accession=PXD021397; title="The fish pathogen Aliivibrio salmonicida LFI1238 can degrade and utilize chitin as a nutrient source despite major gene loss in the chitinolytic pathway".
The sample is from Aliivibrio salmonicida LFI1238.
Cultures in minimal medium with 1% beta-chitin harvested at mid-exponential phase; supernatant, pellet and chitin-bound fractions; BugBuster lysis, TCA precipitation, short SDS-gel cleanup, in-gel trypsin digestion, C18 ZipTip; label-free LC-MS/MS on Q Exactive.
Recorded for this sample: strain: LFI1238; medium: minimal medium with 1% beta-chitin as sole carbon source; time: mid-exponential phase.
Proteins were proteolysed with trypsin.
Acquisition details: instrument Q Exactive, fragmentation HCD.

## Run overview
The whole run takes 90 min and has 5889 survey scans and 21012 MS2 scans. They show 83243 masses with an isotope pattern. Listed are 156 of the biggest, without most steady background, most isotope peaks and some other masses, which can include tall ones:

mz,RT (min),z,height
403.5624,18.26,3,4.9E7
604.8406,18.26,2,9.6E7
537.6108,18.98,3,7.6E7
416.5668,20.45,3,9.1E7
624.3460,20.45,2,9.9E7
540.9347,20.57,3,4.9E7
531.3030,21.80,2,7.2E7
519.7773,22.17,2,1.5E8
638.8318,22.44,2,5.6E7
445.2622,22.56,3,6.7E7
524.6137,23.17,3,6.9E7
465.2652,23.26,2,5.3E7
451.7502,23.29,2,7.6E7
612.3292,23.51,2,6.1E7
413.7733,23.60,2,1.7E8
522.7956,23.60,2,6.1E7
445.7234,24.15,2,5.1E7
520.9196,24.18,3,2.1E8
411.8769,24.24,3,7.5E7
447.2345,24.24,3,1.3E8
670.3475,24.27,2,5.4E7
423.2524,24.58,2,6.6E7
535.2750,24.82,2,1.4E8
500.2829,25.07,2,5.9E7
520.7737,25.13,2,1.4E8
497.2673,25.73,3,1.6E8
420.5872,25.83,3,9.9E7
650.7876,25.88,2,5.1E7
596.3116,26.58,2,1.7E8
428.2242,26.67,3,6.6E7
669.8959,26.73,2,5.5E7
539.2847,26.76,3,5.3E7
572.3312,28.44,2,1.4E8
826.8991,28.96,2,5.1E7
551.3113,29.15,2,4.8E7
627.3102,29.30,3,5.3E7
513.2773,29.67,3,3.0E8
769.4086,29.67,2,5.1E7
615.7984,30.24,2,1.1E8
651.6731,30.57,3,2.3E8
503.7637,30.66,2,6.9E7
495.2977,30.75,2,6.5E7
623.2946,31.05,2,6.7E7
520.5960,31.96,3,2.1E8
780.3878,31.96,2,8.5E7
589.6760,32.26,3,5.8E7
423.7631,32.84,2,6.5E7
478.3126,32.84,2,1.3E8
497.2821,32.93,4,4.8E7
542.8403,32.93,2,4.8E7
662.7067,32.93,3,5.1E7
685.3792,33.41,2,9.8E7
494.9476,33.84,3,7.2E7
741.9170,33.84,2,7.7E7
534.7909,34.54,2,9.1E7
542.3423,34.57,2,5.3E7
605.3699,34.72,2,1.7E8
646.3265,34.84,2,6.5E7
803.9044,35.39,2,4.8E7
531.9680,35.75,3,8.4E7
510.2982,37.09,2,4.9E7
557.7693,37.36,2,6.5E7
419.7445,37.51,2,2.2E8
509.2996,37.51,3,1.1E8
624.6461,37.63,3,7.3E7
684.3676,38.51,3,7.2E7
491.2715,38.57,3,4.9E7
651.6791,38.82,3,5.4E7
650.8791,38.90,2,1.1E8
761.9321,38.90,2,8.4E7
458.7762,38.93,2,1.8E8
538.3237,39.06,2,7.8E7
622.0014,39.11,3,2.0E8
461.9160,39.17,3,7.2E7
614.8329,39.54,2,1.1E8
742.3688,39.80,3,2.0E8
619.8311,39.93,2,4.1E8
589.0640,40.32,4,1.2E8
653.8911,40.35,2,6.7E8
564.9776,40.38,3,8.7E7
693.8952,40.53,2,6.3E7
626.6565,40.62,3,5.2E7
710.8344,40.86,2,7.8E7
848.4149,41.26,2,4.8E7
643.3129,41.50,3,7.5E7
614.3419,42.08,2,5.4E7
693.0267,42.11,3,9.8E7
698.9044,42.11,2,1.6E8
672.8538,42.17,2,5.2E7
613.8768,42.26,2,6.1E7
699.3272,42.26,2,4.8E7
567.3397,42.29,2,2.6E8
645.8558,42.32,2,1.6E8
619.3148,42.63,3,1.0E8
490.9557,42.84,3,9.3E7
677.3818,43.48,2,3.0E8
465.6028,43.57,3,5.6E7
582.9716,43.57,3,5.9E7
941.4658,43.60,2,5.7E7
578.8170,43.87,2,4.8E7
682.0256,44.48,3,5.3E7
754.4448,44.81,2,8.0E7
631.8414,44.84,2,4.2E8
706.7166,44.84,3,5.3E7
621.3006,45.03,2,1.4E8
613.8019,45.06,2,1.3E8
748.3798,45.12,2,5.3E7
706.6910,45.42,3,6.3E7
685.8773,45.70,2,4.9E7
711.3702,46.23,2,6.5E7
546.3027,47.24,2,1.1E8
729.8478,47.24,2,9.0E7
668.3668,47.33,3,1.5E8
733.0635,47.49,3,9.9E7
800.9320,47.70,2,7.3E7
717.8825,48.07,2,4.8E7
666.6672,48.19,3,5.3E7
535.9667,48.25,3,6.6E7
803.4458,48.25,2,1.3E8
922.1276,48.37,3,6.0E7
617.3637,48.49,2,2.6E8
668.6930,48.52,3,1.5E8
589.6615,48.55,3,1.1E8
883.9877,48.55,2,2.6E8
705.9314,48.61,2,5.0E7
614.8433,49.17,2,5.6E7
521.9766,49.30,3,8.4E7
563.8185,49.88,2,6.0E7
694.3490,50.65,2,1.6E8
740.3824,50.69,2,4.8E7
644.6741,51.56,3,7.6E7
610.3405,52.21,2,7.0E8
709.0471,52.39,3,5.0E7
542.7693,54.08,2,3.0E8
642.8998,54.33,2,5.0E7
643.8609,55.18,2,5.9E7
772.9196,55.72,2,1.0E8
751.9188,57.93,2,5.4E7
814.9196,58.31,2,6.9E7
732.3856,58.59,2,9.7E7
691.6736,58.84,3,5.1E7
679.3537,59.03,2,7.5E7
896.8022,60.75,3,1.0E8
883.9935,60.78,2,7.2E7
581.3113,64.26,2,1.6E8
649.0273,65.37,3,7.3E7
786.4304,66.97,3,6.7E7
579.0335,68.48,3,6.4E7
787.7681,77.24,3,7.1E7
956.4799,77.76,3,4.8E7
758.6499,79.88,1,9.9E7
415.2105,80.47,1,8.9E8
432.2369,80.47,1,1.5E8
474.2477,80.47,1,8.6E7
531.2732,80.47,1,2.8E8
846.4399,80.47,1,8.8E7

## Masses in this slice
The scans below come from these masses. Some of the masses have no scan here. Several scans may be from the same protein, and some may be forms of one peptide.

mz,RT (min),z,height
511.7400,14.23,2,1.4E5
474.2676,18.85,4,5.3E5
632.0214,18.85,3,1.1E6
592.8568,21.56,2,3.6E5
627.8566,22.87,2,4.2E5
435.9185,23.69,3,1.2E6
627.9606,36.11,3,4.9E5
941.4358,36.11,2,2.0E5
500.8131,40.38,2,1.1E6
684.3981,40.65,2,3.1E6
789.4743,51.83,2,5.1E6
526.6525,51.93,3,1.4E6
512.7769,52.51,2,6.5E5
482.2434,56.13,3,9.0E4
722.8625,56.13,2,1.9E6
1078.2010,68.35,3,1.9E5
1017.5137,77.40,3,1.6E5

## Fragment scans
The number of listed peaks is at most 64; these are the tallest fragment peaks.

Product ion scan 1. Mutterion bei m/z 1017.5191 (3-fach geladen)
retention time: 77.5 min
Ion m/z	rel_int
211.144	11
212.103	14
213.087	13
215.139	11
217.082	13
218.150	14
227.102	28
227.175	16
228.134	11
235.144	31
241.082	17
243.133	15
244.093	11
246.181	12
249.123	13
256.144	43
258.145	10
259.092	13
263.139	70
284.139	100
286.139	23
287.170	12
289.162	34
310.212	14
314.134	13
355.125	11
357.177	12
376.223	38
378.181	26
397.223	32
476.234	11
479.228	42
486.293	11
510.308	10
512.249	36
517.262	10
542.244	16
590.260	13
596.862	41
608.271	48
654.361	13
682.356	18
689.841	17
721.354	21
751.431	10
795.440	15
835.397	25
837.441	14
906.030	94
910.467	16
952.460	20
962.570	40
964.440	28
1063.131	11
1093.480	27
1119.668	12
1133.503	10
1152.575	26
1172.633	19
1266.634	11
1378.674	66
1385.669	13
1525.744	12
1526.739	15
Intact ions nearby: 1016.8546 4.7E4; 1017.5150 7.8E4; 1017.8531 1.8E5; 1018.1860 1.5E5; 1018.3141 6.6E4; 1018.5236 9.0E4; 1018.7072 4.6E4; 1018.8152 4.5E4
Explained peaks: {"228.13": "int(GGI)", "235.14": "a2", "246.18": "y2", "258.15": "int(LGS)", "263.14": "b2", "314.13": "int(PES)", "376.22": "b3", "476.23": "y4", "542.24": "int(PESLD)", "689.84": "y12^2", "837.44": "y7", "952.46": "y8", "1152.58": "y10", "1378.67": "y12", "1525.74": "y13", "1526.74": "y13 iso1"}
Likeliest peptide: VYILGSAFFGGIQTAFPESLDTFIDDVK
Certainty: 90%
Protein: AMP-binding acetyl-CoA synthetase (VSAL_I0631, B6ENH5)

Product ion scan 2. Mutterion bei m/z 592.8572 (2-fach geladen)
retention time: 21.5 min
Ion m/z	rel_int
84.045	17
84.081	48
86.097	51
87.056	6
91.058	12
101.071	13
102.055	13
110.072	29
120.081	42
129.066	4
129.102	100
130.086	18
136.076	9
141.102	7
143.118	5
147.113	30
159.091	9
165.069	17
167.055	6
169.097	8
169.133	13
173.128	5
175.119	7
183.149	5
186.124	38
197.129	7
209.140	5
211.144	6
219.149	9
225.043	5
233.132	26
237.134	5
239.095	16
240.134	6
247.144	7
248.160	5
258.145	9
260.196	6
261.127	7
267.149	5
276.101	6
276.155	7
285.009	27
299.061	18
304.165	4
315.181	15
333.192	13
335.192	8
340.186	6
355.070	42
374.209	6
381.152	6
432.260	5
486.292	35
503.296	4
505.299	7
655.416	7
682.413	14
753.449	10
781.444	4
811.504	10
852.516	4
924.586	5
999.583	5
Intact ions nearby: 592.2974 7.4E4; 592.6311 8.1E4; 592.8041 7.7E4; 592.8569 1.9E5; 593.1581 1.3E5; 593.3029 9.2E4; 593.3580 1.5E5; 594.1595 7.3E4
Explained peaks: {"84.05": "Imm-E-H2O", "84.08": "Imm-K-NH3", "86.10": "Imm-L/I", "102.06": "Imm-E", "120.08": "Imm-F", "129.10": "y1-H2O", "130.09": "y1-NH3", "147.11": "y1", "169.10": "b2-NH3", "186.12": "b2", "258.15": "y2-H2O", "276.16": "y2", "315.18": "b3-H2O", "333.19": "b3", "340.19": "int(PIE)", "432.26": "b4", "486.29": "y4", "503.30": "b5", "682.41": "y6", "753.45": "y7", "852.52": "y8", "999.58": "y9"}
Likeliest peptide: GKFVAPVPIEK
Certainty: 99%
Protein: AMP-binding acetyl-CoA synthetase (VSAL_I0631, B6ENH5)

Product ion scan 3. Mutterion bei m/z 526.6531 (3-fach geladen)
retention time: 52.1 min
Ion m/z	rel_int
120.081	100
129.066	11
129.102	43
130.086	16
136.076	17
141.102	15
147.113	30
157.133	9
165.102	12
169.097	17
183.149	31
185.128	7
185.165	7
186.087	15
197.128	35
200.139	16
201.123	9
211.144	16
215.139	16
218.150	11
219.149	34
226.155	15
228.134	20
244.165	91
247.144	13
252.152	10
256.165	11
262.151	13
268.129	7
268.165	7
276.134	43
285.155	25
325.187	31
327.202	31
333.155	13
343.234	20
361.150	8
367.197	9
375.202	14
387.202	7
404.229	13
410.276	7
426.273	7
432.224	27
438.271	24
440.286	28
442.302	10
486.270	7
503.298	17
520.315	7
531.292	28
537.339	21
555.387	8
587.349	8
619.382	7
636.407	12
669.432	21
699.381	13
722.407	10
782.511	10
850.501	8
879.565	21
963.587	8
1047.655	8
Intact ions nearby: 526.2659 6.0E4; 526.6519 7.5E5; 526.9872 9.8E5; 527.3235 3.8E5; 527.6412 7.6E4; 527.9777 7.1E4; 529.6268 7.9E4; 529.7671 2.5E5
Explained peaks: {"120.08": "Imm-F", "129.10": "y1-H2O", "130.09": "y1-NH3", "141.10": "int(PA-CO)", "147.11": "y1", "169.10": "int(PA)", "183.15": "int(PL-CO)", "186.09": "int(QG)", "197.13": "int(VP)", "200.14": "int(LN-CO)", "211.14": "int(PL)", "219.15": "a2", "226.16": "y2-H2O", "228.13": "int(LN)", "244.17": "y2", "247.14": "b2", "268.17": "int(VPA)", "276.13": "int(FQ)", "285.16": "int(QGV)", "325.19": "int(PLN)", "327.20": "int(NLV)", "333.16": "int(FQG)", "343.23": "y3", "375.20": "b3", "404.23": "a4", "426.27": "int(NLVV)", "432.22": "b4", "438.27": "int(PLNL)", "440.29": "y8^2", "442.30": "y4", "503.30": "a5", "531.29": "b5", "537.34": "int(PLNLV)", "555.39": "y5", "636.41": "int(PLNLVV)", "669.43": "y6", "699.38": "b7", "782.51": "y7", "879.57": "y8", "1047.66": "y10"}
Likeliest peptide: VFQGVPAPLNLVVPK
Certainty: 99%
Protein: Ubiquinol-cytochrome c reductase iron-sulfur subunit (VSAL_I2662, B6ELJ3)

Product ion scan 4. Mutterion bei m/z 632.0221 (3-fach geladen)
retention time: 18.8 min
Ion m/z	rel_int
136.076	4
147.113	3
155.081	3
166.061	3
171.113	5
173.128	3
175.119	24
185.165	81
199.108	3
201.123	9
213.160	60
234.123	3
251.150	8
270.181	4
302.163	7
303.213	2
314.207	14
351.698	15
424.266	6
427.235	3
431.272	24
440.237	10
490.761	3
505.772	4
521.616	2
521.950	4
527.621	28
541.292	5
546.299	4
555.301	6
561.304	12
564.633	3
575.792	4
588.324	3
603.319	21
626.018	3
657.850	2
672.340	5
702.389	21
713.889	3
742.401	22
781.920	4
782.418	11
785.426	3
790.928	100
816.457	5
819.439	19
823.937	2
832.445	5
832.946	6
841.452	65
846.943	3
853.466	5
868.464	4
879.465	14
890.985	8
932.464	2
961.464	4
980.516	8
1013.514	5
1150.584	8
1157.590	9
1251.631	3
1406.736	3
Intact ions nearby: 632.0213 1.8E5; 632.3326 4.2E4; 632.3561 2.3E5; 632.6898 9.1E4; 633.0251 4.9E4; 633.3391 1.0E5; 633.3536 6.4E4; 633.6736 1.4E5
Explained peaks: {"155.08": "int(PG)", "171.11": "int(GI)", "173.13": "int(VT-CO)", "175.12": "y1", "185.17": "a2", "199.11": "int(TP)", "201.12": "int(VT)", "213.16": "b2", "302.16": "y5^2", "303.21": "y2", "314.21": "b3", "351.70": "y6^2", "424.27": "int(PGIR)", "431.27": "y3", "527.62": "y15^3", "546.30": "y4", "561.30": "y16^3", "588.32": "b12-NH3^2", "603.32": "y5", "626.02": "prec-H2O^3", "702.39": "y6", "713.89": "y13^2", "742.40": "y14^2", "781.92": "y15-H2O^2", "782.42": "y15-NH3^2", "790.93": "y15^2", "832.45": "y16-H2O^2", "832.95": "y16-NH3^2", "841.45": "y16^2", "890.99": "y17^2", "961.46": "y9", "1157.59": "y11"}
Likeliest peptide: LVTPGIRPVGSDVGDQKR
Certainty: 99%
Protein: Orotidine 5'-phosphate decarboxylase (pyrF, B6EIY4)

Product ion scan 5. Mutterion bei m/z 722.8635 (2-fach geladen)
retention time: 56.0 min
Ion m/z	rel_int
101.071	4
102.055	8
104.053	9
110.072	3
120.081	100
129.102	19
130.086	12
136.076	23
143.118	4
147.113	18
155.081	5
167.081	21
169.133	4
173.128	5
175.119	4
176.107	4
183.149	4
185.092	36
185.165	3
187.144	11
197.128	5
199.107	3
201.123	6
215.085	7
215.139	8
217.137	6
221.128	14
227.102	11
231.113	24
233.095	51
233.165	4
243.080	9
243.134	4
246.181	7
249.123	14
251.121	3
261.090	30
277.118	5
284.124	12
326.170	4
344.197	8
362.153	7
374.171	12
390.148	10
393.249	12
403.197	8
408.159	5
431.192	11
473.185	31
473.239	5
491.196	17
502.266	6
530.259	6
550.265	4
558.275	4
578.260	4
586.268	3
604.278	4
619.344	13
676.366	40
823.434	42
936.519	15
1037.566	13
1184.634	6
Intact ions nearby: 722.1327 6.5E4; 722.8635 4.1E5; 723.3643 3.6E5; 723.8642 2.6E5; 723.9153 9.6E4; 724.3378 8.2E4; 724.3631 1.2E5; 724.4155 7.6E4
Explained peaks: {"102.06": "a1", "104.05": "Imm-M", "120.08": "Imm-F", "129.10": "y1-H2O", "130.09": "y1-NH3", "147.11": "y1", "155.08": "int(GP)", "187.14": "int(TL-CO)", "197.13": "int(TL-H2O)", "199.11": "int(PE-CO)", "215.14": "int(TL)", "221.13": "int(FT-CO)", "227.10": "int(PE)", "231.11": "int(FT-H2O)", "233.10": "a2", "243.08": "b2-H2O", "246.18": "y2", "249.12": "int(FT)", "261.09": "b2", "277.12": "int(EF)", "284.12": "int(GPE)", "374.17": "int(PEF)", "390.15": "b3-H2O", "393.25": "y3", "408.16": "b3", "431.19": "int(FGPE)", "473.24": "int(PEFV)", "491.20": "b4-H2O", "604.28": "b5-H2O", "619.34": "y5", "676.37": "y6", "823.43": "y7", "936.52": "y8", "1037.57": "y9", "1184.63": "y10"}
Likeliest peptide: EMFTLFGPEFVK
Certainty: 99%
Protein: Orotidine 5'-phosphate decarboxylase (pyrF, B6EIY4)

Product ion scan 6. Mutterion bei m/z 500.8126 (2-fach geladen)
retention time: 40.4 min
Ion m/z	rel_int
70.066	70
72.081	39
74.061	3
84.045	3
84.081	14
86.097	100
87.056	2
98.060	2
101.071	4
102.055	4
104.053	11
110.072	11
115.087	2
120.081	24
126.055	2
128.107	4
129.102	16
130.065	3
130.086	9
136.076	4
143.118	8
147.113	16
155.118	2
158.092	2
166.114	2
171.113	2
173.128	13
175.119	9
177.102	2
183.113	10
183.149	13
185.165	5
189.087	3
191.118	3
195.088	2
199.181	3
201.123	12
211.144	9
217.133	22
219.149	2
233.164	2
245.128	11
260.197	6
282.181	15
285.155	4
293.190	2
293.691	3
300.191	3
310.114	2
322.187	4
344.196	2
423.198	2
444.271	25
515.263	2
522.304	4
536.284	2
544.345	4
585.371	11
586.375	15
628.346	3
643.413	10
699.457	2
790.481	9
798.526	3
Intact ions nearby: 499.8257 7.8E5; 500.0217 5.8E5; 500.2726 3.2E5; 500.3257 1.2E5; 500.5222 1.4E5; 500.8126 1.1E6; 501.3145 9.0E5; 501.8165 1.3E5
Explained peaks: {"70.07": "Imm-P", "72.08": "Imm-V", "84.08": "Imm-K-NH3", "86.10": "Imm-L/I", "87.06": "Imm-N", "120.08": "Imm-F", "129.10": "y1-H2O", "130.09": "y1-NH3", "143.12": "int(GI-CO)", "147.11": "y1", "171.11": "int(GI)", "183.15": "a2", "211.14": "b2", "217.13": "int(PF-CO)", "245.13": "int(PF)", "260.20": "y2", "285.16": "int(NGI)", "344.20": "int(PFV)", "444.27": "y8^2", "515.26": "int(PFVNG)", "544.35": "y5", "628.35": "b6", "643.41": "y6", "790.48": "y7"}
Likeliest peptide: IPFVNGIIK
Certainty: 99%
Protein: AMP-binding acetyl-CoA synthetase (VSAL_I0631, B6ENH5)
Looks chimeric with: HGDIILKPLDGMGGASIFR/4 at m/z 500.02, with y1 175.12, b2 195.09, b3 310.11, y2 322.19, b4 423.20, y4 522.30, b5 536.28

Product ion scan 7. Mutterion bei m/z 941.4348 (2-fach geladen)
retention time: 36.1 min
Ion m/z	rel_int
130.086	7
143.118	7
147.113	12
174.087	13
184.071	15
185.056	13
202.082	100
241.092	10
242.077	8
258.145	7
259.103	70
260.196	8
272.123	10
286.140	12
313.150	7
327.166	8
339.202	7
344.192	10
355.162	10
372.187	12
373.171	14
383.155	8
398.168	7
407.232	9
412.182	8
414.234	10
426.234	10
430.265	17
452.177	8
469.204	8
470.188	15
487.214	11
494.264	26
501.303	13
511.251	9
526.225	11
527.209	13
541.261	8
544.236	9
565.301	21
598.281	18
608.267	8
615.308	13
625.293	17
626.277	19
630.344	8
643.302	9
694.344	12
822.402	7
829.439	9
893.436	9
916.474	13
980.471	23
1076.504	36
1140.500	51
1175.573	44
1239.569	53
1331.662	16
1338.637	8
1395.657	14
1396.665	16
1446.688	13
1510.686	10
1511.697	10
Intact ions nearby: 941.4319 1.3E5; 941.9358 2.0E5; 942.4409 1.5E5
Explained peaks: {"130.09": "y1-NH3", "147.11": "y1", "174.09": "a2", "184.07": "b2-H2O", "185.06": "b2-NH3", "202.08": "b2", "241.09": "b3-H2O", "242.08": "b3-NH3", "258.15": "int(SGL)", "259.10": "b3", "260.20": "y2", "272.12": "int(DGV)", "286.14": "int(GLD)", "344.19": "a4", "355.16": "b4-NH3", "372.19": "b4", "373.17": "int(SGLD)", "407.23": "y3", "430.27": "y4-CH4SO", "469.20": "b5-H2O", "470.19": "b5-NH3", "487.21": "b5", "494.26": "y4", "501.30": "y5-CH4SO", "526.23": "b6-H2O", "527.21": "b6-NH3", "544.24": "b6", "565.30": "y5", "615.31": "a7", "625.29": "b7-H2O", "626.28": "b7-NH3", "630.34": "y6-CH4SO", "643.30": "b7", "694.34": "y6", "822.40": "y7", "829.44": "y8-CH4SO", "893.44": "y8", "916.47": "y9-CH4SO", "980.47": "y9", "1076.50": "y10-CH4SO", "1140.50": "y10", "1175.57": "y11-CH4SO", "1239.57": "y11", "1331.66": "y13-CH4SO", "1338.64": "y12", "1395.66": "y13", "1396.67": "y13 iso1", "1446.69": "y14-CH4SO", "1510.69": "y14", "1511.70": "y14 iso1"}
Likeliest peptide: NSGLDGVVC[Carbamidomethyl]SAQEASM[Oxidation]LK
Certainty: 99%
Protein: Orotidine 5'-phosphate decarboxylase (pyrF, B6EIY4)

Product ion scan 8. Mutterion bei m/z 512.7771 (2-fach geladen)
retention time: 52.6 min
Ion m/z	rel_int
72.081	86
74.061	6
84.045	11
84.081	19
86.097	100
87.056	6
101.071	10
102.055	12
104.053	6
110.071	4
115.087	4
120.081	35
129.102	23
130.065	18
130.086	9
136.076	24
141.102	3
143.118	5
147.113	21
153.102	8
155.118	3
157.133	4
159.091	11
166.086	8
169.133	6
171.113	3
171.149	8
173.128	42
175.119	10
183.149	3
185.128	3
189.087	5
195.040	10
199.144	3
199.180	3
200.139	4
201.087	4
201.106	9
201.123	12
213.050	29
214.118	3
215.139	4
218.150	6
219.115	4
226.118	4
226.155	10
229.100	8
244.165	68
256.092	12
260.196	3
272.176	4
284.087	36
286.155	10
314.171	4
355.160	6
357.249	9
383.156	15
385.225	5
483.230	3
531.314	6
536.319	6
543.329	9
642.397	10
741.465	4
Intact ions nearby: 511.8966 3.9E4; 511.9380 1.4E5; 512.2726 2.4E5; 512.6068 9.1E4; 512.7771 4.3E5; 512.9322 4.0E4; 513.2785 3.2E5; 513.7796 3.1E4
Explained peaks: no ion series assigned
Likeliest peptide: none found

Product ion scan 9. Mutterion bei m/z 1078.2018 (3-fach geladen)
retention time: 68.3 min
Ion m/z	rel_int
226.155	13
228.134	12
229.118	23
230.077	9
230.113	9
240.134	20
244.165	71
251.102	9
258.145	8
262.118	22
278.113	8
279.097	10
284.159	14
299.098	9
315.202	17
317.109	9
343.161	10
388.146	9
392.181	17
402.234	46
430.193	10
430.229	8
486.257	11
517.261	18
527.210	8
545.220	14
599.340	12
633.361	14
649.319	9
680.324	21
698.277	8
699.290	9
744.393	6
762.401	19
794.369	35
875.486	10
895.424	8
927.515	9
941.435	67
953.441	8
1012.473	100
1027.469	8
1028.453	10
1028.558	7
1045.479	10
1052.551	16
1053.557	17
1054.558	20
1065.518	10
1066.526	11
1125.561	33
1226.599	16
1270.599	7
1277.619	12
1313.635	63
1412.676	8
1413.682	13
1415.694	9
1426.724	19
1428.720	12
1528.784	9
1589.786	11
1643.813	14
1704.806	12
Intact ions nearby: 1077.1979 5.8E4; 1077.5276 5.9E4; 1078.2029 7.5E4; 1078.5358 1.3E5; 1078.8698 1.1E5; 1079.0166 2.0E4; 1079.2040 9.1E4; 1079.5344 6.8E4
Explained peaks: {"226.16": "y2-H2O", "228.13": "int(QV)", "229.12": "b2", "230.08": "int(DN)", "230.11": "int(TQ)", "240.13": "int(EK-H2O)", "244.17": "y2", "251.10": "int(DY-CO)", "258.15": "int(EK)", "262.12": "int(FN)", "278.11": "int(NY)", "279.10": "int(DY)", "299.10": "int(DNS-H2O)", "315.20": "y3", "317.11": "int(DNS)", "343.16": "b3", "388.15": "int(NSDA)", "392.18": "int(LDY)", "402.23": "y4", "430.19": "b4", "430.23": "int(TTQV)", "486.26": "int(EKLD)", "517.26": "y5", "527.21": "b5-H2O", "545.22": "b5", "680.32": "y6", "699.29": "b7-H2O", "794.37": "y7", "895.42": "b16-NH3^2", "941.44": "y8", "1012.47": "y9", "1027.47": "b10-H2O", "1028.45": "b10-NH3", "1045.48": "b10", "1125.56": "y10", "1226.60": "y11", "1313.64": "y12", "1415.69": "b13", "1426.72": "y13", "1528.78": "b14", "1589.79": "y14", "1643.81": "b15", "1704.81": "y15"}
Likeliest peptide: LDNSDATTQVIEKLDYLSTIAFNYDSAPK
Certainty: 99%
Protein: AMP-binding acetyl-CoA synthetase (VSAL_I0631, B6ENH5)

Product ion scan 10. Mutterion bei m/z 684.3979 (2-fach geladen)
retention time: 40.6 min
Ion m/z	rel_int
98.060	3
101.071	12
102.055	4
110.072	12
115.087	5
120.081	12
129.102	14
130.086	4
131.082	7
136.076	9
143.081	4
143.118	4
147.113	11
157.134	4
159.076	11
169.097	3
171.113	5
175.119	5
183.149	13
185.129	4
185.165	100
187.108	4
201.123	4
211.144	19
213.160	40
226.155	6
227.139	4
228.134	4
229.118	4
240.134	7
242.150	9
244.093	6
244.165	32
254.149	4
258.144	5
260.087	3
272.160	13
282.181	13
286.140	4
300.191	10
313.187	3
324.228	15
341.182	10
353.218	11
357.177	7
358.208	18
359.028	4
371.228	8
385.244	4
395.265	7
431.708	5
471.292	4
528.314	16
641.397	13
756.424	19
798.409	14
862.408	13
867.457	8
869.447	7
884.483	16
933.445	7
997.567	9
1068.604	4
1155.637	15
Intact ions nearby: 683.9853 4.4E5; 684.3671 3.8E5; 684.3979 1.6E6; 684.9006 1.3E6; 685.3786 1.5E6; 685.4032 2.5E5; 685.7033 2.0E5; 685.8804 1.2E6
Explained peaks: {"101.07": "Imm-Q", "129.10": "y1-H2O", "130.09": "y1-NH3", "131.08": "int(SA-CO)", "143.12": "int(LG-CO)", "147.11": "y1", "157.13": "int(AL-CO)", "159.08": "int(SA)", "169.10": "int(VS-H2O)", "171.11": "int(LG)", "185.13": "int(AL)", "185.17": "a2", "187.11": "int(VS)", "201.12": "int(DL-CO)", "213.16": "b2", "226.16": "y2-H2O", "227.14": "y2-NH3", "228.13": "int(LN)", "229.12": "int(DL)", "240.13": "int(VSA-H2O)", "242.15": "int(LQ)", "244.09": "int(QD)", "244.17": "y2", "254.15": "int(SAL-H2O)", "258.14": "int(VSA)", "272.16": "int(SAL)", "282.18": "b3-H2O", "286.14": "int(DLG)", "300.19": "b3", "313.19": "int(ALQ)", "341.18": "y3-NH3", "353.22": "b4-H2O", "357.18": "int(LQD)", "358.21": "y3", "371.23": "b4", "471.29": "y4", "528.31": "y5", "641.40": "y6", "756.42": "y7", "867.46": "y8-NH3", "884.48": "y8", "997.57": "y9", "1068.60": "y10", "1155.64": "y11"}
Likeliest peptide: LVSALQDLGLNPK
Certainty: 99%
Protein: AMP-binding acetyl-CoA synthetase (VSAL_I0631, B6ENH5)

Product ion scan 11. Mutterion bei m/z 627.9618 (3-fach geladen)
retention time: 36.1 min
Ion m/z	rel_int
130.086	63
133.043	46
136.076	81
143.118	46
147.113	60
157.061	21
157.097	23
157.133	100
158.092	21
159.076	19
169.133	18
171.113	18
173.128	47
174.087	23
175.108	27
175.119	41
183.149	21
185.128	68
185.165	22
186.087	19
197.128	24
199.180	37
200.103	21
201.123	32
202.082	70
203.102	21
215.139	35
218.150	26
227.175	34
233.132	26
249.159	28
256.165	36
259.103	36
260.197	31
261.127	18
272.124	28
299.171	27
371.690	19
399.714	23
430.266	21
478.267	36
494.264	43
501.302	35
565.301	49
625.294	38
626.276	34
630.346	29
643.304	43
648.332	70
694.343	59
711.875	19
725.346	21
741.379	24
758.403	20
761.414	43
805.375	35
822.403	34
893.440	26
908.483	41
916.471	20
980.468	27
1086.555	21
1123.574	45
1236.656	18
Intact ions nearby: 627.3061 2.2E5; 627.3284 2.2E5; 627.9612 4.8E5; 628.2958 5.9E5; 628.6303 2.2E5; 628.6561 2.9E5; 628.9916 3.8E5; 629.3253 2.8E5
Same neutral mass as scan 7, in a different charge state and at about the same time. The peaks in common include scan 7's y1, y2, y4, y5, y6, y7, y8 and y9.
Explained peaks: {"130.09": "y1-NH3", "133.04": "Imm-C(cam)", "147.11": "y1", "174.09": "a2", "202.08": "b2", "256.17": "int(GVV)", "259.10": "b3", "260.20": "y2", "272.12": "int(DGV)", "430.27": "y4-CH4SO", "494.26": "y4", "501.30": "y5-CH4SO", "565.30": "y5", "625.29": "b7-H2O", "626.28": "b7-NH3", "630.35": "y6-CH4SO", "643.30": "b7", "694.34": "y6", "725.35": "b8-NH3", "758.40": "y7-CH4SO", "805.38": "y7-NH3", "822.40": "y7", "893.44": "y8", "916.47": "y9-CH4SO", "980.47": "y9"}
Likeliest peptide: NSGLDGVVC[Carbamidomethyl]SAQEASM[Oxidation]LK
Certainty: 99%
Protein: Orotidine 5'-phosphate decarboxylase (pyrF, B6EIY4)

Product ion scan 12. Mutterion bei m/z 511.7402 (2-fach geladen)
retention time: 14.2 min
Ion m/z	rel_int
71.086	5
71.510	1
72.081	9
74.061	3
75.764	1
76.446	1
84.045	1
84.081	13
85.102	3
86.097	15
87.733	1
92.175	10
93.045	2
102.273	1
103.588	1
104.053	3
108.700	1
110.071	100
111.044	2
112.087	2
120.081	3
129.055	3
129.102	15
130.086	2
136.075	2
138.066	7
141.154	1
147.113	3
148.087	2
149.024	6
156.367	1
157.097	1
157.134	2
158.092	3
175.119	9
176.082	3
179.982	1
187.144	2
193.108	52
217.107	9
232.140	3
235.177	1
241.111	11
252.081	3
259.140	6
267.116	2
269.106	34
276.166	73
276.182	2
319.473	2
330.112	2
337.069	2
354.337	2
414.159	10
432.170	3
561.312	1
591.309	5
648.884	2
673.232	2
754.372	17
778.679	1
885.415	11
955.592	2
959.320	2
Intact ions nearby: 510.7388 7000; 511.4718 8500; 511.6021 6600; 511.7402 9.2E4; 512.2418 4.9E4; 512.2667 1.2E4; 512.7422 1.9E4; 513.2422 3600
Explained peaks: {"74.06": "Imm-T", "86.10": "Imm-L/I", "104.05": "Imm-M", "110.07": "Imm-H", "112.09": "Imm-R-NH3", "136.08": "Imm-Y", "158.09": "y1-NH3", "175.12": "y1", "241.11": "a2", "259.14": "y2-NH3", "269.11": "b2", "276.17": "y2", "414.16": "b3-H2O", "432.17": "b3", "591.31": "y5", "754.37": "y6", "885.42": "y7"}
Likeliest peptide: HMYLSDTR
Certainty: 99%
Protein: Ubiquinol-cytochrome c reductase iron-sulfur subunit (VSAL_I2662, B6ELJ3)

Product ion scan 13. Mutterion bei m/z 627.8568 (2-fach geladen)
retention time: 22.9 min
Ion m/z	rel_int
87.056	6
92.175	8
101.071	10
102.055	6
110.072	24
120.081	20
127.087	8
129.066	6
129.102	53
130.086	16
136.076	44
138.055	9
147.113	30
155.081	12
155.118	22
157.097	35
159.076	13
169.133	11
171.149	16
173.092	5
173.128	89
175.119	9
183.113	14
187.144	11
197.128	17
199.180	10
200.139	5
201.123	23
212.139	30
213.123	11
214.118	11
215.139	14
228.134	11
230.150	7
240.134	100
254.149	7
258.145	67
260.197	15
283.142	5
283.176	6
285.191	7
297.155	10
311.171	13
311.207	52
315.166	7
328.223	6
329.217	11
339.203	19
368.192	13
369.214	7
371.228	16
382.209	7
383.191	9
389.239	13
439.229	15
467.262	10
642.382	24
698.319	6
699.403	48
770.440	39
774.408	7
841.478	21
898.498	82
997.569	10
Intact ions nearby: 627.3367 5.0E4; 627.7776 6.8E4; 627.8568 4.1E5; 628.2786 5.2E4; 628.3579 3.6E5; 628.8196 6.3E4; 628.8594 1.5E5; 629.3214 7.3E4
Explained peaks: {"101.07": "int(GA-CO)", "102.06": "Imm-E", "127.09": "int(GP-CO)", "129.07": "int(GA)", "129.10": "a2", "130.09": "y1-NH3", "147.11": "y1", "155.08": "int(GP)", "157.10": "b2", "159.08": "int(GT)", "173.13": "int(TV-CO)", "183.11": "int(TV-H2O)", "201.12": "int(TV)", "228.13": "int(VGA)", "230.15": "a3", "240.13": "b3-H2O", "254.15": "int(PGV)", "258.15": "b3", "260.20": "y2", "283.14": "int(AGPG)", "297.16": "int(AAGP)", "311.17": "int(GPGV)", "315.17": "int(GTVG)", "339.20": "b4-H2O", "371.23": "y3-H2O", "383.19": "int(PGVE)", "389.24": "y3", "467.26": "b6-H2O", "642.38": "y6", "699.40": "y7", "770.44": "y8", "841.48": "y9", "898.50": "y10", "997.57": "y11"}
Likeliest peptide: VGTVGAAGPGVELK
Certainty: 99%
Protein: AMP-binding acetyl-CoA synthetase (VSAL_I0631, B6ENH5)

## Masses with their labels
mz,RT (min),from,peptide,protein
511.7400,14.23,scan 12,HMYLSDTR,Ubiquinol-cytochrome c reductase iron-sulfur subunit (B6ELJ3)
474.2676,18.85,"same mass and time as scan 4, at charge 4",LVTPGIRPVGSDVGDQKR,pyrF
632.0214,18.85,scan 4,LVTPGIRPVGSDVGDQKR,pyrF
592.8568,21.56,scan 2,GKFVAPVPIEK,AMP-binding acetyl-CoA synthetase (B6ENH5)
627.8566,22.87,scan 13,VGTVGAAGPGVELK,AMP-binding acetyl-CoA synthetase (B6ENH5)
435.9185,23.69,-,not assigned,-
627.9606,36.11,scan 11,NSGLDGVVC[Carbamidomethyl]SAQEASM[Oxidation]LK,pyrF
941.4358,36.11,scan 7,NSGLDGVVC[Carbamidomethyl]SAQEASM[Oxidation]LK,pyrF
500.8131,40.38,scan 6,IPFVNGIIK,AMP-binding acetyl-CoA synthetase (B6ENH5)
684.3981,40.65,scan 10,LVSALQDLGLNPK,AMP-binding acetyl-CoA synthetase (B6ENH5)
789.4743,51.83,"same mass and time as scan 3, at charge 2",VFQGVPAPLNLVVPK,Ubiquinol-cytochrome c reductase iron-sulfur subunit (B6ELJ3)
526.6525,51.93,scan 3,VFQGVPAPLNLVVPK,Ubiquinol-cytochrome c reductase iron-sulfur subunit (B6ELJ3)
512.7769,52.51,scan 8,not assigned,-
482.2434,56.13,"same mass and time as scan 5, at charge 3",EMFTLFGPEFVK,pyrF
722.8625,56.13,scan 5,EMFTLFGPEFVK,pyrF
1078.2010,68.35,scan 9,LDNSDATTQVIEKLDYLSTIAFNYDSAPK,AMP-binding acetyl-CoA synthetase (B6ENH5)
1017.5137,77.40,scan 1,VYILGSAFFGGIQTAFPESLDTFIDDVK,AMP-binding acetyl-CoA synthetase (B6ENH5)

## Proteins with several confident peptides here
- Scans 1, 2, 6, 9, 10 and 13: 6 peptides of AMP-binding acetyl-CoA synthetase (VSAL_I0631, B6ENH5). These scans cover residues 55-67, 123-151, 232-259, 295-303, 364-377 and 441-451 of its 558 residues.
- Scans 3 and 12: 2 peptides of Ubiquinol-cytochrome c reductase iron-sulfur subunit (VSAL_I2662, B6ELJ3). These scans cover residues 169-191 of its 202 residues.
- Scans 4, 5, 7 and 11: 3 peptides of Orotidine 5'-phosphate decarboxylase (pyrF, B6EIY4). These scans cover residues 37-48, 149-166 and 175-192 of its 234 residues.